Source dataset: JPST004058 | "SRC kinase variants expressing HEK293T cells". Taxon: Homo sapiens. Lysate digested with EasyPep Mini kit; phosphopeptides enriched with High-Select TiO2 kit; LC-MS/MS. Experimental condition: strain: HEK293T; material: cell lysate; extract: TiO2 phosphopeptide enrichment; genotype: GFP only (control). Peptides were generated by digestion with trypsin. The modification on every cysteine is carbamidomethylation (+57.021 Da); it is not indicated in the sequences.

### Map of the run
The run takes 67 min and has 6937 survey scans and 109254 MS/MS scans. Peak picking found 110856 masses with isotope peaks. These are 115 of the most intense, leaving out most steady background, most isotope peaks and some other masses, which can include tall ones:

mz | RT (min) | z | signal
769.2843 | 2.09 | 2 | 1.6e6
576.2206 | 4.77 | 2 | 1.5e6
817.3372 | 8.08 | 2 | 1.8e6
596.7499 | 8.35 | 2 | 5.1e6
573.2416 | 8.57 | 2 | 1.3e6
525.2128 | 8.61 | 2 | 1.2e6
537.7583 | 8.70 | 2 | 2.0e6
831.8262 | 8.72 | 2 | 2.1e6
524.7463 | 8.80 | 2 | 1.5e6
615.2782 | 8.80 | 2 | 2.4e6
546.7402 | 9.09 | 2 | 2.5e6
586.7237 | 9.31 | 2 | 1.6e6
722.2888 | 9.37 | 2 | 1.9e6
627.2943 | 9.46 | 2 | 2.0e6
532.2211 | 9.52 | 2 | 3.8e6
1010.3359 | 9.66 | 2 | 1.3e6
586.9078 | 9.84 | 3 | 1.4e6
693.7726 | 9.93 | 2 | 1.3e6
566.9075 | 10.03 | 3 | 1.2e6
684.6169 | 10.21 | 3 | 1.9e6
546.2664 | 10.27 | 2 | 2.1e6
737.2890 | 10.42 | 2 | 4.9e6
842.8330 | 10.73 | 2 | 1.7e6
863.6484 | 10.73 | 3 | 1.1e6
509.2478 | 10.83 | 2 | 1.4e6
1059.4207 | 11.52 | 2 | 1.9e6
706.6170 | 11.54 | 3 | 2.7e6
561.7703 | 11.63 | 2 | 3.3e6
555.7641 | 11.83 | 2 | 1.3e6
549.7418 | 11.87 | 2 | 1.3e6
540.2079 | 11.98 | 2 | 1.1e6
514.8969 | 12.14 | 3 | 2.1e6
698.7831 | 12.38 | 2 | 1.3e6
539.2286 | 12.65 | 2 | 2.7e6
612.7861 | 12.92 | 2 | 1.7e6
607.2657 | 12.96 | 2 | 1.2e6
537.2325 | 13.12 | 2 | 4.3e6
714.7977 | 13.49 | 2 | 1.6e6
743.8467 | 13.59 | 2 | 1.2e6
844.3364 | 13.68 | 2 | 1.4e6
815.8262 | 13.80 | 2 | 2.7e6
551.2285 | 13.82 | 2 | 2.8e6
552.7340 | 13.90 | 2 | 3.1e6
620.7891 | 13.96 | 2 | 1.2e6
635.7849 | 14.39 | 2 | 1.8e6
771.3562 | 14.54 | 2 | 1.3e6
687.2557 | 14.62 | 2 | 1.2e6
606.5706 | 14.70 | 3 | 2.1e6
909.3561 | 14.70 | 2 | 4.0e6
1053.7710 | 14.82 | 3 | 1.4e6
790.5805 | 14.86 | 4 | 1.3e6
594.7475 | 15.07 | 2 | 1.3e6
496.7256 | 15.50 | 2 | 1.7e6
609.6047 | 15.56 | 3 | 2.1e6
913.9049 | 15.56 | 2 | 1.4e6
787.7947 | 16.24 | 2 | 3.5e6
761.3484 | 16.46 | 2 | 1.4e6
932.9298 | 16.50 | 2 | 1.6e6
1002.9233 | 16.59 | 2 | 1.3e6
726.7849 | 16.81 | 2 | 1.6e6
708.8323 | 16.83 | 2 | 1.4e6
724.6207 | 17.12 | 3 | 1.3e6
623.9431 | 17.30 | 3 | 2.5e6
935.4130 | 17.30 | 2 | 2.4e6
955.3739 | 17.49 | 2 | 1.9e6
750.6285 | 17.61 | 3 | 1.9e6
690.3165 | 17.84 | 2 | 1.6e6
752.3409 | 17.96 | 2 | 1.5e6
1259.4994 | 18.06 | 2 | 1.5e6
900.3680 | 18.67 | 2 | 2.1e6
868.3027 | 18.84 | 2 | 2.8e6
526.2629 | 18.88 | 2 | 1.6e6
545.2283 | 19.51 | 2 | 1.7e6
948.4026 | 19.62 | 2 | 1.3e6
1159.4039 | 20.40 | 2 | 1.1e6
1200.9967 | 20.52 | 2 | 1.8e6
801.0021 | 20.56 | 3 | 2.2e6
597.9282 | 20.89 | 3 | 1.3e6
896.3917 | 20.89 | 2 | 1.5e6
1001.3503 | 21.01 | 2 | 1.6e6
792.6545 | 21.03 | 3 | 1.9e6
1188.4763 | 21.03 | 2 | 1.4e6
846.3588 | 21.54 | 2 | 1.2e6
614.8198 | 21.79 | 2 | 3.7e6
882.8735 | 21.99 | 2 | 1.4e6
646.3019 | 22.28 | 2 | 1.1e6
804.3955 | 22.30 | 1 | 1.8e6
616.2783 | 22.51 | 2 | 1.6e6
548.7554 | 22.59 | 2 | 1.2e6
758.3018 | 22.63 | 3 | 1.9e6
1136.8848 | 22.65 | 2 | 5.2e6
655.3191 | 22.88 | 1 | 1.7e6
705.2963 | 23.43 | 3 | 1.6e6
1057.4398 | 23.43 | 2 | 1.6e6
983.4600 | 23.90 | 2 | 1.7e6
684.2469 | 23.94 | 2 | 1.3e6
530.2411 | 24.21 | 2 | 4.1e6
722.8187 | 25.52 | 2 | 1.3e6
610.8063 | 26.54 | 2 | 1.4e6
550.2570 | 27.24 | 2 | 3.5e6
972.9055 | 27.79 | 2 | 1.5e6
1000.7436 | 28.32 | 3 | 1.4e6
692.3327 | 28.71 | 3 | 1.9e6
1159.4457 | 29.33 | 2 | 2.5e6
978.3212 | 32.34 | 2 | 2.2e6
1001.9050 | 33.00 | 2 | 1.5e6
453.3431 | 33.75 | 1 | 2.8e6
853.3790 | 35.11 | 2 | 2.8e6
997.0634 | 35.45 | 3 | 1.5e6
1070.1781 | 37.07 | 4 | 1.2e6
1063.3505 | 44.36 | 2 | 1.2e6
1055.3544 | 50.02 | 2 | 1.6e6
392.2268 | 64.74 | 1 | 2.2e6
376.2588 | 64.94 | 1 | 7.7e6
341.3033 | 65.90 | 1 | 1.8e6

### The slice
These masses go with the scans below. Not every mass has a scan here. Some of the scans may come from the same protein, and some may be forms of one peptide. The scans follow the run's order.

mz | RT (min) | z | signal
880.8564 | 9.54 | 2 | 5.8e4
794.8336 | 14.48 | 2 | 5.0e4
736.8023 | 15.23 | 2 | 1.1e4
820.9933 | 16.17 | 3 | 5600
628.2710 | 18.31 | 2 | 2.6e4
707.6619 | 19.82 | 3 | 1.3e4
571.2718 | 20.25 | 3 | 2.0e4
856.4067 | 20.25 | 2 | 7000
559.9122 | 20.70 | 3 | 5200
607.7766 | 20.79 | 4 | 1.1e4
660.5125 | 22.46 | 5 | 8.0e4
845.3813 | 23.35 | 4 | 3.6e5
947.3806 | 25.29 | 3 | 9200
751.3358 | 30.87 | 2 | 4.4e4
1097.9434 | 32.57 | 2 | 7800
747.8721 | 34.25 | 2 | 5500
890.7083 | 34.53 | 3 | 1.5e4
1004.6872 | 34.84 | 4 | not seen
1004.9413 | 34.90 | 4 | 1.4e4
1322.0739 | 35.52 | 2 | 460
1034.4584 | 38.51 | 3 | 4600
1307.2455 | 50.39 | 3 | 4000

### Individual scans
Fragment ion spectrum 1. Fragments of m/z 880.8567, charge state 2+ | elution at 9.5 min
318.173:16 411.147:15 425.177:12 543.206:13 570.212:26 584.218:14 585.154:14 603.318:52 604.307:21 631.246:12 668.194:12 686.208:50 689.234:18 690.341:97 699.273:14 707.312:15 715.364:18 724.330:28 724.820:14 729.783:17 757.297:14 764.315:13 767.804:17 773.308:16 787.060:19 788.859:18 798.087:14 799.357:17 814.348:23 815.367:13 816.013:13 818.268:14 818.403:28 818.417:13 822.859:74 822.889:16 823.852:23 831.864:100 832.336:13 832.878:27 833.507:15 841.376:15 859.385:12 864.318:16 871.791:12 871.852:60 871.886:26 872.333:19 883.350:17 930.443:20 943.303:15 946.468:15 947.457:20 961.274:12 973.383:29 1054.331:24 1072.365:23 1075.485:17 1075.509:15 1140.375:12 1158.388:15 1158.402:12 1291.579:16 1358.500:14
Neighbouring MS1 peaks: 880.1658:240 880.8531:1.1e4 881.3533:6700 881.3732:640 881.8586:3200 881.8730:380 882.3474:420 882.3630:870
Possible peptides:
#1 SQSS[Phospho]DTEQQSPTSGGGK 60%
#2 SQS[Phospho]SDTEQQSPTSGGGK 20%
#3 S[Phospho]QSSDTEQQSPTSGGGK 20%
The peaks do not settle the modification site.
From: Eukaryotic translation initiation factor 4B (EIF4B, P23588)
Peak assignments under the best match:
| m/z | ion |
|---|---|
| 831.86 | precursor-98^2+ |
| 690.34 | y8 |
| 871.85 | precursor-18^2+ |
| 603.32 | y7 |
| 686.21 | b6 |
| 973.38 | b9-98 |
| 724.33 | y15-98^2+ |
| 818.40 | y9 |
| 1054.33 | b9-17 |
| 872.33 | precursor-17^2+ |
| 729.78 | y14^2+ |
| 773.31 | y15^2+ |
| 318.17 | y4 |
| 1291.58 | y13 |
| 946.47 | y10 |
| 943.30 | b8 |
| 1075.51 | y11 |
| 1158.39 | b10 |
| 585.15 | b5 |
| 764.32 | y15-18^2+ |
| 668.19 | b6-18 |
| 1140.38 | b10-18 |

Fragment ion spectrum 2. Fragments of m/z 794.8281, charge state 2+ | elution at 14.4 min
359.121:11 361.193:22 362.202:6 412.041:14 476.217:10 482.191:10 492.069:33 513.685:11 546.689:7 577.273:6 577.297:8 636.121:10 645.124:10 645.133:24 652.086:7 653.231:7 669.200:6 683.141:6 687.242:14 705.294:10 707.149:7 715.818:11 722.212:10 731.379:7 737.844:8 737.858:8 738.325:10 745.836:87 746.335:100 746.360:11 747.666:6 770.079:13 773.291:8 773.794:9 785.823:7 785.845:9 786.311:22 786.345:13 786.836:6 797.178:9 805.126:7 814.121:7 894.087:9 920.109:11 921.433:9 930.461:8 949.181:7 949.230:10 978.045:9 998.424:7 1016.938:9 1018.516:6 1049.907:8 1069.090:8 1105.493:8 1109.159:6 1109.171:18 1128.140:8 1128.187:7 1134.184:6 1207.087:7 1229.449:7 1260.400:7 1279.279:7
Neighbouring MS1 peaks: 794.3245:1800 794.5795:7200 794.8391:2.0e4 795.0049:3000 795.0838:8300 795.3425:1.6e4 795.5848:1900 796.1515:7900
Possible peptides:
#1 NRDS[Phospho]DKTDTDWR 85%
#2 NRDSDKT[Phospho]DTDWR 5%
The peaks do not settle the modification site.
From: Eukaryotic translation initiation factor 4B (EIF4B, P23588)
Peak assignments under the best match:
| m/z | ion |
|---|---|
| 746.34 | precursor-98^2+ isotope |
| 745.84 | precursor-98^2+ |
| 786.31 | precursor-17^2+ |
| 361.19 | y2 |
| 476.22 | y3 |
| 921.43 | y7 |
| 1105.49 | y9-98 |
| 785.82 | precursor-18^2+ |
| 577.27 | y4 |

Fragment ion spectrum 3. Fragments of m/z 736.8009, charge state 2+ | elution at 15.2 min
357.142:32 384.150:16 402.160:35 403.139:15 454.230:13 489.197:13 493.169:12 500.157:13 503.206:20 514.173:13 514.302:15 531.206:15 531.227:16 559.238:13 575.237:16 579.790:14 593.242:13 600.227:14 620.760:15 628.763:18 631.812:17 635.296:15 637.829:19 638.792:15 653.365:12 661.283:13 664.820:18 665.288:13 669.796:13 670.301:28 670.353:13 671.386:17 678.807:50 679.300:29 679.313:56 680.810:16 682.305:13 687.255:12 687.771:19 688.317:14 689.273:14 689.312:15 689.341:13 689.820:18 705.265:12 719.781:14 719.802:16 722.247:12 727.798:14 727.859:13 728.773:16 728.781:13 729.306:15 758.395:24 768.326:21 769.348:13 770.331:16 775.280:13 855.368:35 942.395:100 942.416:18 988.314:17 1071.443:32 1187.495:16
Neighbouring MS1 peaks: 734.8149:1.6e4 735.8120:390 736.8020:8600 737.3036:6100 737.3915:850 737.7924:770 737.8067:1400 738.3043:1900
Possible peptides:
#1 TDANESSSS[Phospho]PEIR 85%
#2 TDANESSS[Phospho]SPEIR 15%
The peaks do not settle the modification site.
From: Lethal(3)malignant brain tumor-like protein 3 (L3MBTL3, Q96JM7)
Peak assignments under the best match:
| m/z | ion |
|---|---|
| 942.40 | y8 |
| 402.16 | b4 |
| 855.37 | y7 |
| 1071.44 | y9 |
| 768.33 | y6 |
| 628.76 | y11^2+ |
| 384.15 | b4-18 |
| 531.21 | b5 |
| 514.30 | y4 |
| 727.80 | precursor-18^2+ |
| 600.23 | b6-18 |
| 593.24 | y10^2+ |
| 514.17 | b5-17 |
| 670.35 | y6-98 |
| 775.28 | b8-17 |
| 705.27 | b7 |
| 687.26 | b7-18 |

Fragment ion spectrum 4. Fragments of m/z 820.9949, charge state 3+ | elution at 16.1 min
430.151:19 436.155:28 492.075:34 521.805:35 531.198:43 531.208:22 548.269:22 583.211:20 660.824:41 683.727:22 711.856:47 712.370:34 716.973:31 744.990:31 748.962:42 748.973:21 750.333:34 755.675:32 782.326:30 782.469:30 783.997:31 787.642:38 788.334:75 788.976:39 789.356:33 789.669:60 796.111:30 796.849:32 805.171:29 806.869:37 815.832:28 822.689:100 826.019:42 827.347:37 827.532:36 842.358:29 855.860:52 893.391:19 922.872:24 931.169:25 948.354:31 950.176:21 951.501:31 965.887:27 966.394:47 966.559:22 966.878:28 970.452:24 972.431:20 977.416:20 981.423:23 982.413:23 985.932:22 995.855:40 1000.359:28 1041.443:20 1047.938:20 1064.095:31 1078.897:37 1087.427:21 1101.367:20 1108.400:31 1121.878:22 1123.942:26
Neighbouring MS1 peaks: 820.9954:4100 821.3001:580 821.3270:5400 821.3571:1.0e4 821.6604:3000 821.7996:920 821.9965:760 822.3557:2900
Possible peptides:
#1 TDANESS[Phospho]SS[Phospho]PEIRDQHADDVK 20%
#2 TDANESSS[Phospho]S[Phospho]PEIRDQHADDVK 20%
#3 TDANES[Phospho]SSS[Phospho]PEIRDQHADDVK 20%
#4 TDANESS[Phospho]S[Phospho]SPEIRDQHADDVK 10%
The peaks do not settle the modification site.
From: Lethal(3)malignant brain tumor-like protein 3 (L3MBTL3, Q96JM7), if the peptide is right
Peak assignments under the best match:
| m/z | ion |
|---|---|
| 788.33 | precursor-98^3+ |
| 711.86 | y12^2+ |
| 966.39 | y16^2+ isotope |
| 1108.40 | b19^2+ |
| 965.89 | y16^2+ |
| 981.42 | y17-98^2+ |
| 531.21 | b5 |
| 748.97 | y19^3+ |
| 1087.43 | y18^2+ |

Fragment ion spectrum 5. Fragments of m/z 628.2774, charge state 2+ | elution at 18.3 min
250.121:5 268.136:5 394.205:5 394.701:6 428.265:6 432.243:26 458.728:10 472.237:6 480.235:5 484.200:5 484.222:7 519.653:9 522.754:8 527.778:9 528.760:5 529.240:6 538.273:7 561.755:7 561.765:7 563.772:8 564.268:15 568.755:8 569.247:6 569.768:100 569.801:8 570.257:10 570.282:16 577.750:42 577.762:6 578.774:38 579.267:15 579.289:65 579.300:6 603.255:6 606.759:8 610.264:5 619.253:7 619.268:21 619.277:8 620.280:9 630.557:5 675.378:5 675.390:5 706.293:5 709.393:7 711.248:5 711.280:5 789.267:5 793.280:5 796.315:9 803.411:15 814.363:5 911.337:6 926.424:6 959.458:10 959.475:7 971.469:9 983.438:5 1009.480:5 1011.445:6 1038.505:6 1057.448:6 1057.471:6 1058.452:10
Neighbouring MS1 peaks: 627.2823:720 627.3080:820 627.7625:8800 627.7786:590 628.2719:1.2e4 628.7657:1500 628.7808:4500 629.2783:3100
Possible peptides:
#1 TPSS[Phospho]EEISPTK 65%
#2 TPS[Phospho]SEEISPTK 30%
The peaks do not settle the modification site.
From: RalA-binding protein 1 (RALBP1, Q15311)
Peak assignments under the best match:
| m/z | ion |
|---|---|
| 579.29 | precursor-98^2+ |
| 577.75 | y10^2+ |
| 432.24 | y4 |
| 619.27 | precursor-18^2+ |
| 803.41 | y7 |
| 1057.45 | y9 |
| 911.34 | b8 |
| 528.76 | y10-98^2+ |
| 480.24 | y9-98^2+ |
| 484.20 | b5-98 |

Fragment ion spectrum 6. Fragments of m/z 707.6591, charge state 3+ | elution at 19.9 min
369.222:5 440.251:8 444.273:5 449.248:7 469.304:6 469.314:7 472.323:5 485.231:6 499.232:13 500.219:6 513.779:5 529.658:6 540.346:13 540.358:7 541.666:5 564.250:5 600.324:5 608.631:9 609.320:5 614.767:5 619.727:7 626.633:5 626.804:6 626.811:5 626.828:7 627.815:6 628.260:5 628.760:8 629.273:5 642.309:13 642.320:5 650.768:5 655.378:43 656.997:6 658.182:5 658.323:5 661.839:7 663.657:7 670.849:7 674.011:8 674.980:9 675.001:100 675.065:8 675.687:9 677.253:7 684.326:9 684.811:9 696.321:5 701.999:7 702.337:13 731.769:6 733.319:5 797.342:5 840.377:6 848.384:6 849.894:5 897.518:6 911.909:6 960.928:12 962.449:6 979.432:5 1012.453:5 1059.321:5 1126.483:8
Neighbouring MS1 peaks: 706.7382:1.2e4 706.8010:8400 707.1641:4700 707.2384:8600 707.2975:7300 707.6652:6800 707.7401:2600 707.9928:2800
Possible peptides: not identified

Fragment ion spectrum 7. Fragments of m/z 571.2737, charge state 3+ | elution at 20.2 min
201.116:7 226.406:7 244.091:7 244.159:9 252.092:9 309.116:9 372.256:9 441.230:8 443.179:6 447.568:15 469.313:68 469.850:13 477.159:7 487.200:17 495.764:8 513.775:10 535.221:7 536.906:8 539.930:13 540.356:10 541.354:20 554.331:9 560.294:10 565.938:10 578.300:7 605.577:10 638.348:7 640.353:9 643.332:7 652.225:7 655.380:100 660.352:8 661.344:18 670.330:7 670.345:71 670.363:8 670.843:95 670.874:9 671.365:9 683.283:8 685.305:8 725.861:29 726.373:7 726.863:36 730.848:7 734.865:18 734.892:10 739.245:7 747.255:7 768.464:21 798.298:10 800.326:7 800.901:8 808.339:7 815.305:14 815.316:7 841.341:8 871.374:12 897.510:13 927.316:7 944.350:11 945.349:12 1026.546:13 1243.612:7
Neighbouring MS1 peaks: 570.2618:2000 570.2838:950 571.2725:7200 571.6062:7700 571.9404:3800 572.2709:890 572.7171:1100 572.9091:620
Possible peptides:
#1 NEEPSEEEIDAPKPK 99%
From: Nucleolar RNA helicase 2 (DDX21, Q9NR30)
Peak assignments:
| m/z | ion |
|---|---|
| 655.38 | y6 |
| 670.84 | y12^2+ isotope |
| 670.35 | y12^2+ |
| 469.31 | y4 |
| 725.86 | y13-18^2+ |
| 768.46 | y7 |
| 734.87 | y13^2+ |
| 661.34 | y12-18^2+ |
| 815.31 | b7 |
| 1026.55 | y9 |
| 897.51 | y8 |
| 945.35 | b8 isotope |
| 944.35 | b8 |
| 540.36 | y5 |
| 513.78 | y9^2+ |
| 372.26 | y3 |
| 685.31 | int(PSEEEI) |
| 578.30 | y10^2+ |
| 638.35 | y6-17 |
| 927.32 | b8-17 |
| 244.09 | b2 |
| 443.18 | int(EEPS) |

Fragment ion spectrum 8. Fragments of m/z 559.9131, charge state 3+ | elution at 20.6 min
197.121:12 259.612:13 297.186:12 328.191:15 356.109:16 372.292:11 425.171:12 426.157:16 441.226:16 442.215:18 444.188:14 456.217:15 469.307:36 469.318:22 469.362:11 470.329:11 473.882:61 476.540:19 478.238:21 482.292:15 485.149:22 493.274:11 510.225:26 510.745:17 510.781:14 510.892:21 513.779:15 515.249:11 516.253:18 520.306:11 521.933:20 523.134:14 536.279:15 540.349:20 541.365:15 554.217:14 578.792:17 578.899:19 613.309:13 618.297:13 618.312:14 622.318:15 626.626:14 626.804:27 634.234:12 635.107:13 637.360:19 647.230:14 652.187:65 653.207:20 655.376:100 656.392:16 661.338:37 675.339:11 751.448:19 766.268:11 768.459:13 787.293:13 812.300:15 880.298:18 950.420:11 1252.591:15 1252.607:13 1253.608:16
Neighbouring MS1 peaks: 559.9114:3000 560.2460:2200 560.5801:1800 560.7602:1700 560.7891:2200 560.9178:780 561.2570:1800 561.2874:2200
Compared with scan 7, the neutral mass is about 34.08 Da lighter. Shared peaks include that scan's y4, y5, y6, y7 and y9^2+.
Possible peptides:
#1 EEPS[Phospho]EEEIDAPKPK 99%
From: Nucleolar RNA helicase 2 (DDX21, Q9NR30)
Peak assignments:
| m/z | ion |
|---|---|
| 655.38 | y6 |
| 652.19 | b5 |
| 473.88 | y12^3+ |
| 661.34 | y12-98^2+ |
| 469.32 | y4 |
| 540.35 | y5 |
| 637.36 | y6-18 |
| 328.19 | y6^2+ |
| 513.78 | y9^2+ |
| 812.30 | b7-98 |
| 523.13 | b4 |
| 554.22 | b5-98 |
| 768.46 | y7 |
| 425.17 | b4-98 |

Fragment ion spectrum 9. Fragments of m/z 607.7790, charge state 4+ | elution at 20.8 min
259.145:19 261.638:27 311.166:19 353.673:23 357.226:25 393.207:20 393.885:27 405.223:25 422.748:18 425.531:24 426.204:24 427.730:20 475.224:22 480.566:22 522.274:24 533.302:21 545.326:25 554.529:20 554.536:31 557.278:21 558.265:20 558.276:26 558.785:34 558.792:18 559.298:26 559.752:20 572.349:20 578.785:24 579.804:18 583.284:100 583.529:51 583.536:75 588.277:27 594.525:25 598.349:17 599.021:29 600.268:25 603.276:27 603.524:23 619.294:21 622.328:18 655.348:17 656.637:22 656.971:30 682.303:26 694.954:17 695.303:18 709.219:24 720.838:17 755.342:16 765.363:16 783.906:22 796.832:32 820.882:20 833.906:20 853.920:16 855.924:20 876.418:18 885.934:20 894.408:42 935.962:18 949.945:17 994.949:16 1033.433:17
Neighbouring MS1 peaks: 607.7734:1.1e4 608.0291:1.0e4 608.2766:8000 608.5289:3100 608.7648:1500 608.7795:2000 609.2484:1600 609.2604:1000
Possible peptides:
#1 RVEHGSGLTRT[Phospho]PS[Phospho]SEEISPTK 20%
#2 RVEHGS[Phospho]GLTRT[Phospho]PSSEEISPTK 10%
#3 RVEHGSGLTRT[Phospho]PSS[Phospho]EEISPTK 10%
#4 RVEHGSGLT[Phospho]RT[Phospho]PSSEEISPTK 10%
The peaks do not settle the modification site.
From: RalA-binding protein 1 (RALBP1, Q15311), if the peptide is right
Peak assignments under the best match:
| m/z | ion |
|---|---|
| 583.28 | precursor-98^4+ |
| 583.54 | precursor-98^4+ isotope |
| 796.83 | y13^2+ |
| 603.28 | precursor-18^4+ |
| 261.64 | b4^2+ |
| 357.23 | a3 |
| 545.33 | y5 |
| 425.53 | b11^3+ |
| 522.27 | b4 |
| 353.67 | b7-17^2+ |
| 603.52 | precursor-17^4+ |
| 393.21 | y7-18^2+ |
| 695.30 | b18^3+ |
| 876.42 | y16-98^2+ |
| 1033.43 | b18-18^2+ |
| 720.84 | b13-98^2+ |
| 949.95 | b17-98^2+ |

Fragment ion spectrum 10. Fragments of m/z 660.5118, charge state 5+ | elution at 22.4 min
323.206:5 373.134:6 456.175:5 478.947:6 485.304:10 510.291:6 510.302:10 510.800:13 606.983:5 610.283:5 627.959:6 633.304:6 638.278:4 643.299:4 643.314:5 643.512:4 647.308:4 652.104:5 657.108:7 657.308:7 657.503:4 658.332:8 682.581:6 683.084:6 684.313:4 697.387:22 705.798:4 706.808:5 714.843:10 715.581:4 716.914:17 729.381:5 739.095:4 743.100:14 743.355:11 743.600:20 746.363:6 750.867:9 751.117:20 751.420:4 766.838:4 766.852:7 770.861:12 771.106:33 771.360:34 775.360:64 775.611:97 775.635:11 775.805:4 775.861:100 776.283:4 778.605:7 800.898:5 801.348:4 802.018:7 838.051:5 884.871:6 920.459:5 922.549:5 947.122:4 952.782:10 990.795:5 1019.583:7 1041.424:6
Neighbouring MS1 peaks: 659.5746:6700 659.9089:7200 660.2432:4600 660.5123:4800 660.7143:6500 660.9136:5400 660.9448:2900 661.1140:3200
Possible peptides:
#1 SLENETLNKEEDCHS[Phospho]PTSKPPKPDQPLK 60%
#2 S[Phospho]LENETLNKEEDCHSPTSKPPKPDQPLK 20%
#3 SLENET[Phospho]LNKEEDCHSPTSKPPKPDQPLK 5%
The peaks do not settle the modification site.
From: Eukaryotic translation initiation factor 4B (EIF4B, P23588)
Peak assignments under the best match:
| m/z | ion |
|---|---|
| 697.39 | y6 |
| 716.91 | y13^2+ |
| 485.30 | y4 |
| 510.30 | y9^2+ |
| 657.11 | precursor-17^5+ |
| 657.31 | precursor-17^5+ isotope |
| 1019.58 | y9 |
| 884.87 | b15-98^2+ |
| 922.55 | y8 |
| 838.05 | y21^3+ |
| 751.42 | y14-98^2+ |
| 657.50 | precursor-17^5+ 2nd isotope |

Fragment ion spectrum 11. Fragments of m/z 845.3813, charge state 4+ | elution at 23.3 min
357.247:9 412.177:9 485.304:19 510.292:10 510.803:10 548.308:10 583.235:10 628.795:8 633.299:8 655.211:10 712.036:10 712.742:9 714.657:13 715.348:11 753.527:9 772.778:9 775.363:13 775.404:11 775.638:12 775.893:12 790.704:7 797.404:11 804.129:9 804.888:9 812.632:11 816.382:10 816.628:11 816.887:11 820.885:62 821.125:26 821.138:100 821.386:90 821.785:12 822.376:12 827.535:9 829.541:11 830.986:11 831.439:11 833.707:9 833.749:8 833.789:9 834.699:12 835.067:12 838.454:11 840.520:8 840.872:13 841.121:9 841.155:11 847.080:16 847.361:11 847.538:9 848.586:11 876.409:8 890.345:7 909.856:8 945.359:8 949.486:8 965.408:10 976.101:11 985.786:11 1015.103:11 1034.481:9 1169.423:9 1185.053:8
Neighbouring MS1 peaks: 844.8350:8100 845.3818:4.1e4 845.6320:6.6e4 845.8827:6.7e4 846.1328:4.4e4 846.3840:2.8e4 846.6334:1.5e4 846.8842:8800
Possible peptides:
#1 S[Phospho]LENETLNKEEDCHS[Phospho]PTSKPPKPDQPLK 20%
#2 SLENET[Phospho]LNKEEDCHS[Phospho]PTSKPPKPDQPLK 10%
#3 SLENETLNKEEDCHS[Phospho]PTS[Phospho]KPPKPDQPLK 10%
#4 S[Phospho]LENETLNKEEDCHSPTS[Phospho]KPPKPDQPLK 5%
The peaks do not settle the modification site.
From: Eukaryotic translation initiation factor 4B (EIF4B, P23588), if the peptide is right
Peak assignments under the best match:
| m/z | ion |
|---|---|
| 821.14 | precursor-98^4+ isotope |
| 821.39 | precursor-98^4+ 2nd isotope |
| 820.89 | precursor-98^4+ |
| 485.30 | y4 |
| 840.87 | precursor-18^4+ |
| 510.29 | y9^2+ |
| 965.41 | b24^3+ |
| 357.25 | y3 |
| 841.12 | precursor-17^4+ |
| 890.35 | b14^2+ |

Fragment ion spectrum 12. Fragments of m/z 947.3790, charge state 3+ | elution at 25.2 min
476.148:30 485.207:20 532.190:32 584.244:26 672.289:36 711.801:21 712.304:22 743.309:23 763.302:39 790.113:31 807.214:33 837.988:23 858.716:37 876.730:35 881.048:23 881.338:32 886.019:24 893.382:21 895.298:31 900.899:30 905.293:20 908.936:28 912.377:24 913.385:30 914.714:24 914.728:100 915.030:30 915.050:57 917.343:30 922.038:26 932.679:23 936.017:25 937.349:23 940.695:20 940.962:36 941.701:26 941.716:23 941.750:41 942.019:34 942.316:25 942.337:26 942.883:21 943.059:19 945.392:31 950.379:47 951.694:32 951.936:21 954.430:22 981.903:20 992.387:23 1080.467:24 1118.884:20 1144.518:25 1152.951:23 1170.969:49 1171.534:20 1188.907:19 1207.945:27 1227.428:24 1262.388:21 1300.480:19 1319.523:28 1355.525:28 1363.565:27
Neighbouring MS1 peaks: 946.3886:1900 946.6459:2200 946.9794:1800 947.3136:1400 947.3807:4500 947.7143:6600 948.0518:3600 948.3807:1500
Possible peptides:
#1 S[Phospho]PDEATAADQESEDDLSASRTS[Phospho]LER 15%
#2 S[Phospho]PDEATAADQES[Phospho]EDDLSASRTSLER 10%
#3 S[Phospho]PDEATAADQESEDDLSAS[Phospho]RTSLER 10%
#4 S[Phospho]PDEATAADQESEDDLS[Phospho]ASRTSLER 10%
The peaks do not settle the modification site.
From: FERM, ARHGEF and pleckstrin domain-containing protein 1 (FARP1, Q9Y4F1), if the peptide is right
Peak assignments under the best match:
| m/z | ion |
|---|---|
| 915.05 | precursor-98^3+ isotope |
| 941.70 | precursor-17^3+ |
| 584.24 | y4 |
| 914.71 | precursor-98^3+ |
| 1080.47 | y19^2+ |

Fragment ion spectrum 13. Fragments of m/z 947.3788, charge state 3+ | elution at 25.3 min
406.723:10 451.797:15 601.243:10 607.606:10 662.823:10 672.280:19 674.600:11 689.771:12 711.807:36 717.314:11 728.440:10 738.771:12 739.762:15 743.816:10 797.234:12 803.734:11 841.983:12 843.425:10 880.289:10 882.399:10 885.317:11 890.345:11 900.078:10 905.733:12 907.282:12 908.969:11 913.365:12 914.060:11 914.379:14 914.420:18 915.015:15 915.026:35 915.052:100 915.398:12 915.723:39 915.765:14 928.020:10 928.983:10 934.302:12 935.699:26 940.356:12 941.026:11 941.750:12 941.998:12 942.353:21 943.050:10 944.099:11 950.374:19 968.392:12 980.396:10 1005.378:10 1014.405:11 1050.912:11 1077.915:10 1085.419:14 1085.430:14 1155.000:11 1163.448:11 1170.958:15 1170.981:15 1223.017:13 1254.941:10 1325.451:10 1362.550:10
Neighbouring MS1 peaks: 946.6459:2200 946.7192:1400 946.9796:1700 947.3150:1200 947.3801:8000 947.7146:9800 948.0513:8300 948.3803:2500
Possible peptides: no peptide assigned

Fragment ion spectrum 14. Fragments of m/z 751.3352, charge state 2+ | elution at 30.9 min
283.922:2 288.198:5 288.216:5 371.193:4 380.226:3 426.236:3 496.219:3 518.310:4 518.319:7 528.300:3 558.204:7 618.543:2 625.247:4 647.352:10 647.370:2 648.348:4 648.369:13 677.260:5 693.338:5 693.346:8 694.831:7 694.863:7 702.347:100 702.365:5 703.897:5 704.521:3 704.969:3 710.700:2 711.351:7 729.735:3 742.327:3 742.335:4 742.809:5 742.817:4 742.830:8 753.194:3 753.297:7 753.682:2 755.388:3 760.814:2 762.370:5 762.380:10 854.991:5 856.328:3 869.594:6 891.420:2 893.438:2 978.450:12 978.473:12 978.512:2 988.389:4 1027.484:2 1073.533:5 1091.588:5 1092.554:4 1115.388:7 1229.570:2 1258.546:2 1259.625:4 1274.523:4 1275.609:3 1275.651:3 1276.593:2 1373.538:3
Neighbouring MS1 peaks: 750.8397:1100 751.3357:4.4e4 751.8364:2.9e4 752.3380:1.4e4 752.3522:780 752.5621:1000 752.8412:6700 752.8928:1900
Possible peptides:
#1 KDS[Phospho]ISEDEMVLR 85%
#2 KDSIS[Phospho]EDEMVLR 10%
The peaks do not settle the modification site.
From: WD and tetratricopeptide repeats protein 1 (WDTC1, Q8N5D0)
Peak assignments under the best match:
| m/z | ion |
|---|---|
| 702.35 | precursor-98^2+ |
| 978.45 | y8 |
| 647.35 | y5 |
| 762.38 | y6 |
| 558.20 | b9^2+ |
| 1115.39 | b9 |
| 288.20 | y2 |
| 1073.53 | y9-18 |
| 742.82 | precursor-17^2+ |
| 518.31 | y4 |
| 742.33 | precursor-18^2+ |
| 1373.54 | y11 |
| 426.24 | b4-98 |
| 1258.55 | y10 |
| 891.42 | y7 |
| 1229.57 | b11-98 |

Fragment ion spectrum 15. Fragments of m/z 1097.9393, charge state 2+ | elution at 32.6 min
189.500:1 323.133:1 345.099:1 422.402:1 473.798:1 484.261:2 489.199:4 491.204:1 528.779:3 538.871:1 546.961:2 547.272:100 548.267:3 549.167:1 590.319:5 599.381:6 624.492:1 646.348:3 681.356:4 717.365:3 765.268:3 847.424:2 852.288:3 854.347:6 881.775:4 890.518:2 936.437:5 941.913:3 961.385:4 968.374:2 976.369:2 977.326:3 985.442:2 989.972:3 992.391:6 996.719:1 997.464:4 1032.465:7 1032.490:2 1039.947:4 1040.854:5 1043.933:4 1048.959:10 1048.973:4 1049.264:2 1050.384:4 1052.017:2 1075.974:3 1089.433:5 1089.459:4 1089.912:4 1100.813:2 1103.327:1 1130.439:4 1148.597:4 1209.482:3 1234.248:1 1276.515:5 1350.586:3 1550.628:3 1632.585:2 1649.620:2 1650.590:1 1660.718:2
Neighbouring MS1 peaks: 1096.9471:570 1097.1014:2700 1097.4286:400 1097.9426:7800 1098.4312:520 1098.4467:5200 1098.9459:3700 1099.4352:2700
Possible peptides:
#1 MDIETNDTFS[Phospho]DEAVPESSK 35%
#2 MDIETNDT[Phospho]FSDEAVPESSK 15%
#3 MDIET[Phospho]NDTFSDEAVPESSK 5%
The peaks do not settle the modification site.
From: Nibrin (NBN, O60934), if the peptide is right
Peak assignments under the best match:
| m/z | ion |
|---|---|
| 547.27 | y5 |
| 1048.96 | precursor-98^2+ |
| 1089.43 | precursor-17^2+ |
| 489.20 | b4 |
| 717.37 | y7 |
| 646.35 | y6 |
| 1550.63 | b14-98 |

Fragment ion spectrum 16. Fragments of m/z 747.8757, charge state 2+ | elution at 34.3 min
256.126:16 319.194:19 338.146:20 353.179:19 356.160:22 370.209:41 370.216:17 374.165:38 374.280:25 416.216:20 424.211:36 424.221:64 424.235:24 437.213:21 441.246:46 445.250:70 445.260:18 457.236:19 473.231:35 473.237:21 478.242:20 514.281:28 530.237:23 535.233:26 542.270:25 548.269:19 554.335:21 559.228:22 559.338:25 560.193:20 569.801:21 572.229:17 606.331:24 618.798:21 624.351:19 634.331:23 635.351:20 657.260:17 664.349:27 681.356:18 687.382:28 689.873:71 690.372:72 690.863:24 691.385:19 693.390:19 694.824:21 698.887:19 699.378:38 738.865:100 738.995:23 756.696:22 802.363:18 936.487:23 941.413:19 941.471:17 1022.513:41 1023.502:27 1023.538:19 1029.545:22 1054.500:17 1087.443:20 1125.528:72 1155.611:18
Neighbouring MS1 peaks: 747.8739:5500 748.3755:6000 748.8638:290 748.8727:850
Possible peptides:
#1 QLQALS[Phospho]SELAQAR 50%
#2 QLQALSS[Phospho]ELAQAR 35%
The peaks do not settle the modification site.
From: Radixin (RDX, P35241)
Peak assignments under the best match:
| m/z | ion |
|---|---|
| 738.87 | precursor-18^2+ |
| 1125.53 | y10 |
| 445.25 | y4 |
| 424.22 | b4-17 |
| 441.25 | b4 |
| 370.21 | b3 |
| 514.28 | y10-98^2+ |
| 687.38 | y6 |
| 554.34 | b5 |
| 353.18 | b3-17 |
| 941.41 | y8 |
| 1023.54 | b10-98 |
| 698.89 | precursor-98^2+ |
| 1155.61 | y11-98 |
| 1054.50 | y9 |

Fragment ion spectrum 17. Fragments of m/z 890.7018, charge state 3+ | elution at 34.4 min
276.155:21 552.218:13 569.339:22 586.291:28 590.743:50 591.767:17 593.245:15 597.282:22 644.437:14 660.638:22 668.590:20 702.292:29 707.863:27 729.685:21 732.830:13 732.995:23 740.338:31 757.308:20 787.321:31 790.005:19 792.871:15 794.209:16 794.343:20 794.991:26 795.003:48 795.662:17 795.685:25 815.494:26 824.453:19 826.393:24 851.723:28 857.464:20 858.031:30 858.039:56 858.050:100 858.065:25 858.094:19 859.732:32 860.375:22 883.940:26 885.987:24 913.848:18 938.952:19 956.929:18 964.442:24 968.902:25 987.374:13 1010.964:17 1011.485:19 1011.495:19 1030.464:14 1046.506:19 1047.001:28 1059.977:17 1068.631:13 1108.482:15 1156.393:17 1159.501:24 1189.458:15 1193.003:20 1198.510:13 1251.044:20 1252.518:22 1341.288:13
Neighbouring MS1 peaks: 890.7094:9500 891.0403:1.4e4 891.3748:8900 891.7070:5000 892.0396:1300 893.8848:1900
Possible peptides:
#1 TGEPS[Phospho]PPHDILHEPPDVVS[Phospho]DDEK 40%
#2 T[Phospho]GEPSPPHDILHEPPDVVS[Phospho]DDEK 15%
The peaks do not settle the modification site.
From: RalA-binding protein 1 (RALBP1, Q15311), if the peptide is right
Peak assignments under the best match:
| m/z | ion |
|---|---|
| 858.05 | precursor-98^3+ |
| 590.74 | y10^2+ |
| 795.00 | y20^3+ |
| 276.16 | y2 |
| 794.34 | b14^2+ |
| 1010.96 | y18-98^2+ |
| 1059.98 | y18^2+ |

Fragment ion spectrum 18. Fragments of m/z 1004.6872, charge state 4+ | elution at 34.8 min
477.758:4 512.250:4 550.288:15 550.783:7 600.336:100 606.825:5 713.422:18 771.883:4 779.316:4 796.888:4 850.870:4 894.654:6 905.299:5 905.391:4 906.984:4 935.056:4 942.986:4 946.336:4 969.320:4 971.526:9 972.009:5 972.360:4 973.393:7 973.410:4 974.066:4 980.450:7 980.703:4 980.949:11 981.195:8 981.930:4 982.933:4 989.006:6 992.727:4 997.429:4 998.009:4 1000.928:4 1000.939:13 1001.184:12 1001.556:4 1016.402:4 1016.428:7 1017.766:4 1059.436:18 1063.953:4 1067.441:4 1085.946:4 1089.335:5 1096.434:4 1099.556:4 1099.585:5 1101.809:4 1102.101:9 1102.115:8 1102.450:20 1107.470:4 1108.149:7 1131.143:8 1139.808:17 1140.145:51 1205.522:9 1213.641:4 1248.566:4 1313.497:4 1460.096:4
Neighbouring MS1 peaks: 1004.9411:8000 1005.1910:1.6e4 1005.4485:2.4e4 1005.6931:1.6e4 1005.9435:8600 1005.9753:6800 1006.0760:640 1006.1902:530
Possible peptides:
#1 LKNGFPHPEPDCNPSEAAS[Phospho]EESNSEIEQEIPVEQK 20%
#2 LKNGFPHPEPDCNPS[Phospho]EAASEESNSEIEQEIPVEQK 15%
#3 LKNGFPHPEPDCNPSEAASEES[Phospho]NSEIEQEIPVEQK 15%
#4 LKNGFPHPEPDCNPSEAASEESNS[Phospho]EIEQEIPVEQK 10%
The peaks do not settle the modification site.
From: Nucleolar RNA helicase 2 (DDX21, Q9NR30), if the peptide is right
Peak assignments under the best match:
| m/z | ion |
|---|---|
| 600.34 | y5 |
| 713.42 | y6 |
| 550.29 | y9^2+ |
| 550.78 | b10-17^2+ |
| 606.83 | y10^2+ |
| 1099.56 | y9 |
| 771.88 | y13^2+ |

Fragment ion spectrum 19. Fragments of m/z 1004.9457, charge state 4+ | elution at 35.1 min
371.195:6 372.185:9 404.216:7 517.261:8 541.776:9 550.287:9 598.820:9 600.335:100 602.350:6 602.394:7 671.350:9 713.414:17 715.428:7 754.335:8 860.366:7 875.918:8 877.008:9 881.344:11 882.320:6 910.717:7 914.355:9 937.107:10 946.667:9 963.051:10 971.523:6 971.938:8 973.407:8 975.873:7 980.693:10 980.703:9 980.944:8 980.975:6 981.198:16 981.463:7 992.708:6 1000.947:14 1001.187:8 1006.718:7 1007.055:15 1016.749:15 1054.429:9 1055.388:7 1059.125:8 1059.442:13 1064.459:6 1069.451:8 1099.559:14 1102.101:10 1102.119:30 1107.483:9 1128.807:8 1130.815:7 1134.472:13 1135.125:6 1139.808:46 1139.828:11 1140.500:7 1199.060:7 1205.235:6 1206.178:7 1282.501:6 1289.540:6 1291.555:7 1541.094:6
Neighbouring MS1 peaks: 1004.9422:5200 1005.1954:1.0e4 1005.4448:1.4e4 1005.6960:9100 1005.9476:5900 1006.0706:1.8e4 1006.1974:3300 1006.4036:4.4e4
Possible peptides:
#1 LKN[Deamidated]GFPHPEPDCNPSEAASEESNS[Phospho]EIEQEIPVEQK 25%
#2 LKNGFPHPEPDCNPSEAAS[Phospho]EESNSEIEQEIPVEQK via the M+1 peak 5%
#3 LKNGFPHPEPDCNPSEAASEES[Phospho]NSEIEQEIPVEQK via the M+1 peak 5%
#4 LKNGFPHPEPDCNPSEAASEESNS[Phospho]EIEQEIPVEQK via the M+1 peak 5%
From: Nucleolar RNA helicase 2 (DDX21, Q9NR30), if the peptide is right
Peak assignments under the best match:
| m/z | ion |
|---|---|
| 600.34 | y5 |
| 1139.81 | b30^3+ |
| 1102.12 | b29^3+ |
| 713.41 | y6 |
| 1099.56 | y9 |
| 550.29 | y9^2+ |
| 671.35 | y11^2+ |
| 541.78 | y9-17^2+ |
| 754.34 | b13^2+ |
| 973.41 | b26^3+ |
| 404.22 | y3 |
| 1289.54 | b24-98^2+ |
| 371.20 | int(IEQ) |

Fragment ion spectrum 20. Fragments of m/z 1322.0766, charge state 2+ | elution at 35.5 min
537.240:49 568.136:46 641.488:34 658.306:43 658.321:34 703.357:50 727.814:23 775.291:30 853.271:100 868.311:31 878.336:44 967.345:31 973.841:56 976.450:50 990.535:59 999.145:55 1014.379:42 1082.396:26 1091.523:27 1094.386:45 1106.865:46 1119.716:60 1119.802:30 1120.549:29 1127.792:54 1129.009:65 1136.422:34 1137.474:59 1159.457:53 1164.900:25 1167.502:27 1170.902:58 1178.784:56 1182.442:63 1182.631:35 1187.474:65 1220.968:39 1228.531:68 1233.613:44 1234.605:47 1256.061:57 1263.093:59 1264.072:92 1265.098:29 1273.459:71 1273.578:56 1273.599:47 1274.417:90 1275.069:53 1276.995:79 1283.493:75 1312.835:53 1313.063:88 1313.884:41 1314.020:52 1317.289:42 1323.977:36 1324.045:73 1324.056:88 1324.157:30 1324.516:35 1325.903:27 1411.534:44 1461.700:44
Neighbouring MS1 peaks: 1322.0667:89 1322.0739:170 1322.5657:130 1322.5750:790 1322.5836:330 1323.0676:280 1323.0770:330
Possible peptides:
#1 TSSLESASNIELQTTNTSY[Phospho]EEMK 40%
#2 TSSLESASNIELQTTNTS[Phospho]YEEMK 15%
#3 TSSLESASNIELQTTNT[Phospho]SYEEMK 5%
The peaks do not settle the modification site.
From: Lipopolysaccharide-responsive and beige-like anchor protein (LRBA, P50851), if the peptide is right
Peak assignments under the best match:
| m/z | ion |
|---|---|
| 1313.06 | precursor-18^2+ |
| 1283.49 | y10 |
| 1182.44 | y9 |
| 1411.53 | y11 |
| 1461.70 | b14 |
| 658.31 | b7-18 |
| 967.35 | y7 |

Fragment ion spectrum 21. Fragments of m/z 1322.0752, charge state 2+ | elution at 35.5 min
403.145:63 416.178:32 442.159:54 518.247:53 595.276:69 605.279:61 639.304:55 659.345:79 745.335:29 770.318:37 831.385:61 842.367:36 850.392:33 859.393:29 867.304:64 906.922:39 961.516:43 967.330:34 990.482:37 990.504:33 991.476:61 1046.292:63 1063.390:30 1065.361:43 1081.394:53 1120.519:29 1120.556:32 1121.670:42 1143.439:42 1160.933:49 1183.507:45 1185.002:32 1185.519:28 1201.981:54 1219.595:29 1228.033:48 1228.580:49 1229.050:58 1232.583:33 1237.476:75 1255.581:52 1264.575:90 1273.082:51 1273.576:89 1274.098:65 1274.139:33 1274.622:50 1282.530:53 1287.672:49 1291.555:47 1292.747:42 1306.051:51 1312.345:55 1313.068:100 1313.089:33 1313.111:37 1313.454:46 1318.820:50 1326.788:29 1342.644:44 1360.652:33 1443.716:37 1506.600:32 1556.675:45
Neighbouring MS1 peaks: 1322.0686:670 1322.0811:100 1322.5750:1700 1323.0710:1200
Possible peptides:
#1 TSSLESASNIELQTTNTS[Phospho]YEEMK 70%
#2 TSSLESASNIELQTTNT[Phospho]SYEEMK 10%
#3 TSSLESASNIELQTT[Phospho]NTSYEEMK 5%
The peaks do not settle the modification site.
From: Lipopolysaccharide-responsive and beige-like anchor protein (LRBA, P50851)
Peak assignments under the best match:
| m/z | ion |
|---|---|
| 1313.07 | precursor-18^2+ |
| 1273.58 | precursor-98^2+ isotope |
| 605.28 | b6 |
| 1081.39 | y8 |
| 518.25 | b5 |
| 1273.08 | precursor-98^2+ |
| 1228.03 | y21^2+ |
| 1342.64 | b13-18 |
| 990.48 | b10 |
| 1443.72 | b14-18 |
| 967.33 | y7 |
| 1232.58 | b12 |
| 1360.65 | b13 |
| 1506.60 | y12-18 |
| 1063.39 | y8-18 |
| 745.34 | b8-18 |
| 859.39 | b9-18 |
| 1185.52 | y10-98 |

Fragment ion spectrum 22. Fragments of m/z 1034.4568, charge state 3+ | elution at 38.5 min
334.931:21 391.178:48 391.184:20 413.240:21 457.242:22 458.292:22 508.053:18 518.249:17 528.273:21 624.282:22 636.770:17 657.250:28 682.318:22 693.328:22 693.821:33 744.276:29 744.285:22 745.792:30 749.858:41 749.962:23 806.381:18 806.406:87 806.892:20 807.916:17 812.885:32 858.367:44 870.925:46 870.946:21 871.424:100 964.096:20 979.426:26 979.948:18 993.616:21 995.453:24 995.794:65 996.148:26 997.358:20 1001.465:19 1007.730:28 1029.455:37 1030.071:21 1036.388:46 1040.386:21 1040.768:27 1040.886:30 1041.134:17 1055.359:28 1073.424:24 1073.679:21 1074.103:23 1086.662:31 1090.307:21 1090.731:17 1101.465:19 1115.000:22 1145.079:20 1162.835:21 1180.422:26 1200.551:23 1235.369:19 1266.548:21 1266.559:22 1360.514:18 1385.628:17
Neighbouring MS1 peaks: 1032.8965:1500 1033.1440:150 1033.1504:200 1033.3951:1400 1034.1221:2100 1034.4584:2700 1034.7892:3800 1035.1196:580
Possible peptides:
#1 SQALGNQNSENEILLEGDDDTLSS[Phospho]VDEK via the M+1 peak 55%
#2 SQALGNQNSENEILLEGDDDTLS[Phospho]SVDEK via the M+1 peak 30%
The peaks do not settle the modification site.
From: Lipopolysaccharide-responsive and beige-like anchor protein (LRBA, P50851)
Peak assignments under the best match:
| m/z | ion |
|---|---|
| 858.37 | y15^2+ |
| 1029.46 | b10 |
| 657.25 | y5 |
| 979.43 | y17^2+ |
| 1073.42 | y9 |
| 457.24 | b5 |
| 682.32 | b7-17 |
| 744.29 | y6 |
| 391.18 | y3 |
| 1001.47 | precursor-98^3+ |
| 1360.51 | y12 |
| 1385.63 | b13 |

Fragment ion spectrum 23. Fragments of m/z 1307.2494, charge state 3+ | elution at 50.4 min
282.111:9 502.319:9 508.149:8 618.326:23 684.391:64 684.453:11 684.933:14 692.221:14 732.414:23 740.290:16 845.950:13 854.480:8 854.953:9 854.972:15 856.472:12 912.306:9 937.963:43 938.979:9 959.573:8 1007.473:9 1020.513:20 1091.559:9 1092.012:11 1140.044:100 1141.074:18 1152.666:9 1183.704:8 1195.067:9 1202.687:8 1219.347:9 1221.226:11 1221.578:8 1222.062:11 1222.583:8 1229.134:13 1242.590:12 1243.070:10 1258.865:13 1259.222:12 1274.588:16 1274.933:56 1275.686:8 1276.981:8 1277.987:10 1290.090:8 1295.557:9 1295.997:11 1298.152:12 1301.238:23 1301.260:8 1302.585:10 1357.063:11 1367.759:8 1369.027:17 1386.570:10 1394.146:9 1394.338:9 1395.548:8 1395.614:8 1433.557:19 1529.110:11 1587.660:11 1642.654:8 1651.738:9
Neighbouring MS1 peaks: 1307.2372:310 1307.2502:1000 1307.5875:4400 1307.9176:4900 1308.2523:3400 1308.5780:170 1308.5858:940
Possible peptides:
#1 TFQQIQEEEDDDYPGSY[Phospho]SPQDPSAGPLLTEELIK 35%
#2 TFQQIQEEEDDDYPGSYS[Phospho]PQDPSAGPLLTEELIK 20%
The peaks do not settle the modification site.
From: Regulation of nuclear pre-mRNA domain-containing protein 1B (RPRD1B, Q9NQG5), if the peptide is right
Peak assignments under the best match:
| m/z | ion |
|---|---|
| 1140.04 | y21^2+ |
| 684.39 | y13^2+ |
| 1274.93 | precursor-98^3+ isotope |
| 1301.24 | precursor-18^3+ |
| 618.33 | b5 |
| 732.41 | y6 |
| 1274.59 | precursor-98^3+ |
| 845.95 | y16-17^2+ |
| 1587.66 | y28^2+ |
| 502.32 | y4 |
| 1651.74 | y29^2+ |
| 1367.76 | y13 |
| 1183.70 | y11 |
| 1221.58 | y22^2+ |

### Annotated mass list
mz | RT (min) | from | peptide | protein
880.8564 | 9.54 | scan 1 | SQSS[Phospho]DTEQQSPTSGGGK (site uncertain) | EIF4B
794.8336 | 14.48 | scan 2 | NRDS[Phospho]DKTDTDWR (site uncertain) | EIF4B
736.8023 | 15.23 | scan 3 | TDANESSSS[Phospho]PEIR (site uncertain) | L3MBTL3
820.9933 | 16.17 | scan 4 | TDANESS[Phospho]SS[Phospho]PEIRDQHADDVK (only a guess) | L3MBTL3, if the peptide is right
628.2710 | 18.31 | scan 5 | TPSS[Phospho]EEISPTK (site uncertain) | RALBP1
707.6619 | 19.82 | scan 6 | not assigned | -
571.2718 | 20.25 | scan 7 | NEEPSEEEIDAPKPK | DDX21
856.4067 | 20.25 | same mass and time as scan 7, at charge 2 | NEEPSEEEIDAPKPK | DDX21
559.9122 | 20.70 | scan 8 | EEPS[Phospho]EEEIDAPKPK | DDX21
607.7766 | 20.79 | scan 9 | RVEHGSGLTRT[Phospho]PS[Phospho]SEEISPTK (only a guess) | RALBP1, if the peptide is right
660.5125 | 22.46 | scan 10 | SLENETLNKEEDCHS[Phospho]PTSKPPKPDQPLK (site uncertain) | EIF4B
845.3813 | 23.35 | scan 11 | S[Phospho]LENETLNKEEDCHS[Phospho]PTSKPPKPDQPLK (only a guess) | EIF4B, if the peptide is right
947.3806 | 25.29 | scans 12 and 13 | S[Phospho]PDEATAADQESEDDLSASRTS[Phospho]LER (only a guess) | FARP1, if the peptide is right
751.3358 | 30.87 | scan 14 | KDS[Phospho]ISEDEMVLR (site uncertain) | WDTC1
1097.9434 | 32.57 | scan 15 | MDIETNDTFS[Phospho]DEAVPESSK (only a guess) | NBN, if the peptide is right
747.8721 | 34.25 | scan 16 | QLQALS[Phospho]SELAQAR (site uncertain) | RDX
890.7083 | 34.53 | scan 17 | TGEPS[Phospho]PPHDILHEPPDVVS[Phospho]DDEK (only a guess) | RALBP1, if the peptide is right
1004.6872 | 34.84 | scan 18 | LKNGFPHPEPDCNPSEAAS[Phospho]EESNSEIEQEIPVEQK (only a guess) | DDX21, if the peptide is right
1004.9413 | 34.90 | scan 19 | LKN[Deamidated]GFPHPEPDCNPSEAASEESNS[Phospho]EIEQEIPVEQK (only a guess) | DDX21, if the peptide is right
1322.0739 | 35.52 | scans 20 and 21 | TSSLESASNIELQTTNTS[Phospho]YEEMK (site uncertain) | LRBA
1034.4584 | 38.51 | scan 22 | SQALGNQNSENEILLEGDDDTLSS[Phospho]VDEK via the M+1 peak (site uncertain) | LRBA
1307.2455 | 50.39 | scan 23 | TFQQIQEEEDDDYPGSY[Phospho]SPQDPSAGPLLTEELIK (only a guess) | RPRD1B, if the peptide is right

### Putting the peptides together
- Scans 1, 2 and 10: 3 peptides of Eukaryotic translation initiation factor 4B (EIF4B, P23588). These scans cover residues 189-200, 445-472 and 495-511 of its 611 residues. Scan 11 may belong here too.
- Scans 7 and 8: 2 peptides of Nucleolar RNA helicase 2 (DDX21, Q9NR30). These scans cover residues 117-131 of its 783 residues. Scans 18 and 19 may belong here too.
- Scans 21 and 22: 2 peptides of Lipopolysaccharide-responsive and beige-like anchor protein (LRBA, P50851). These scans cover residues 998-1020 and 2042-2069 of its 2863 residues. Scan 20 may belong here too.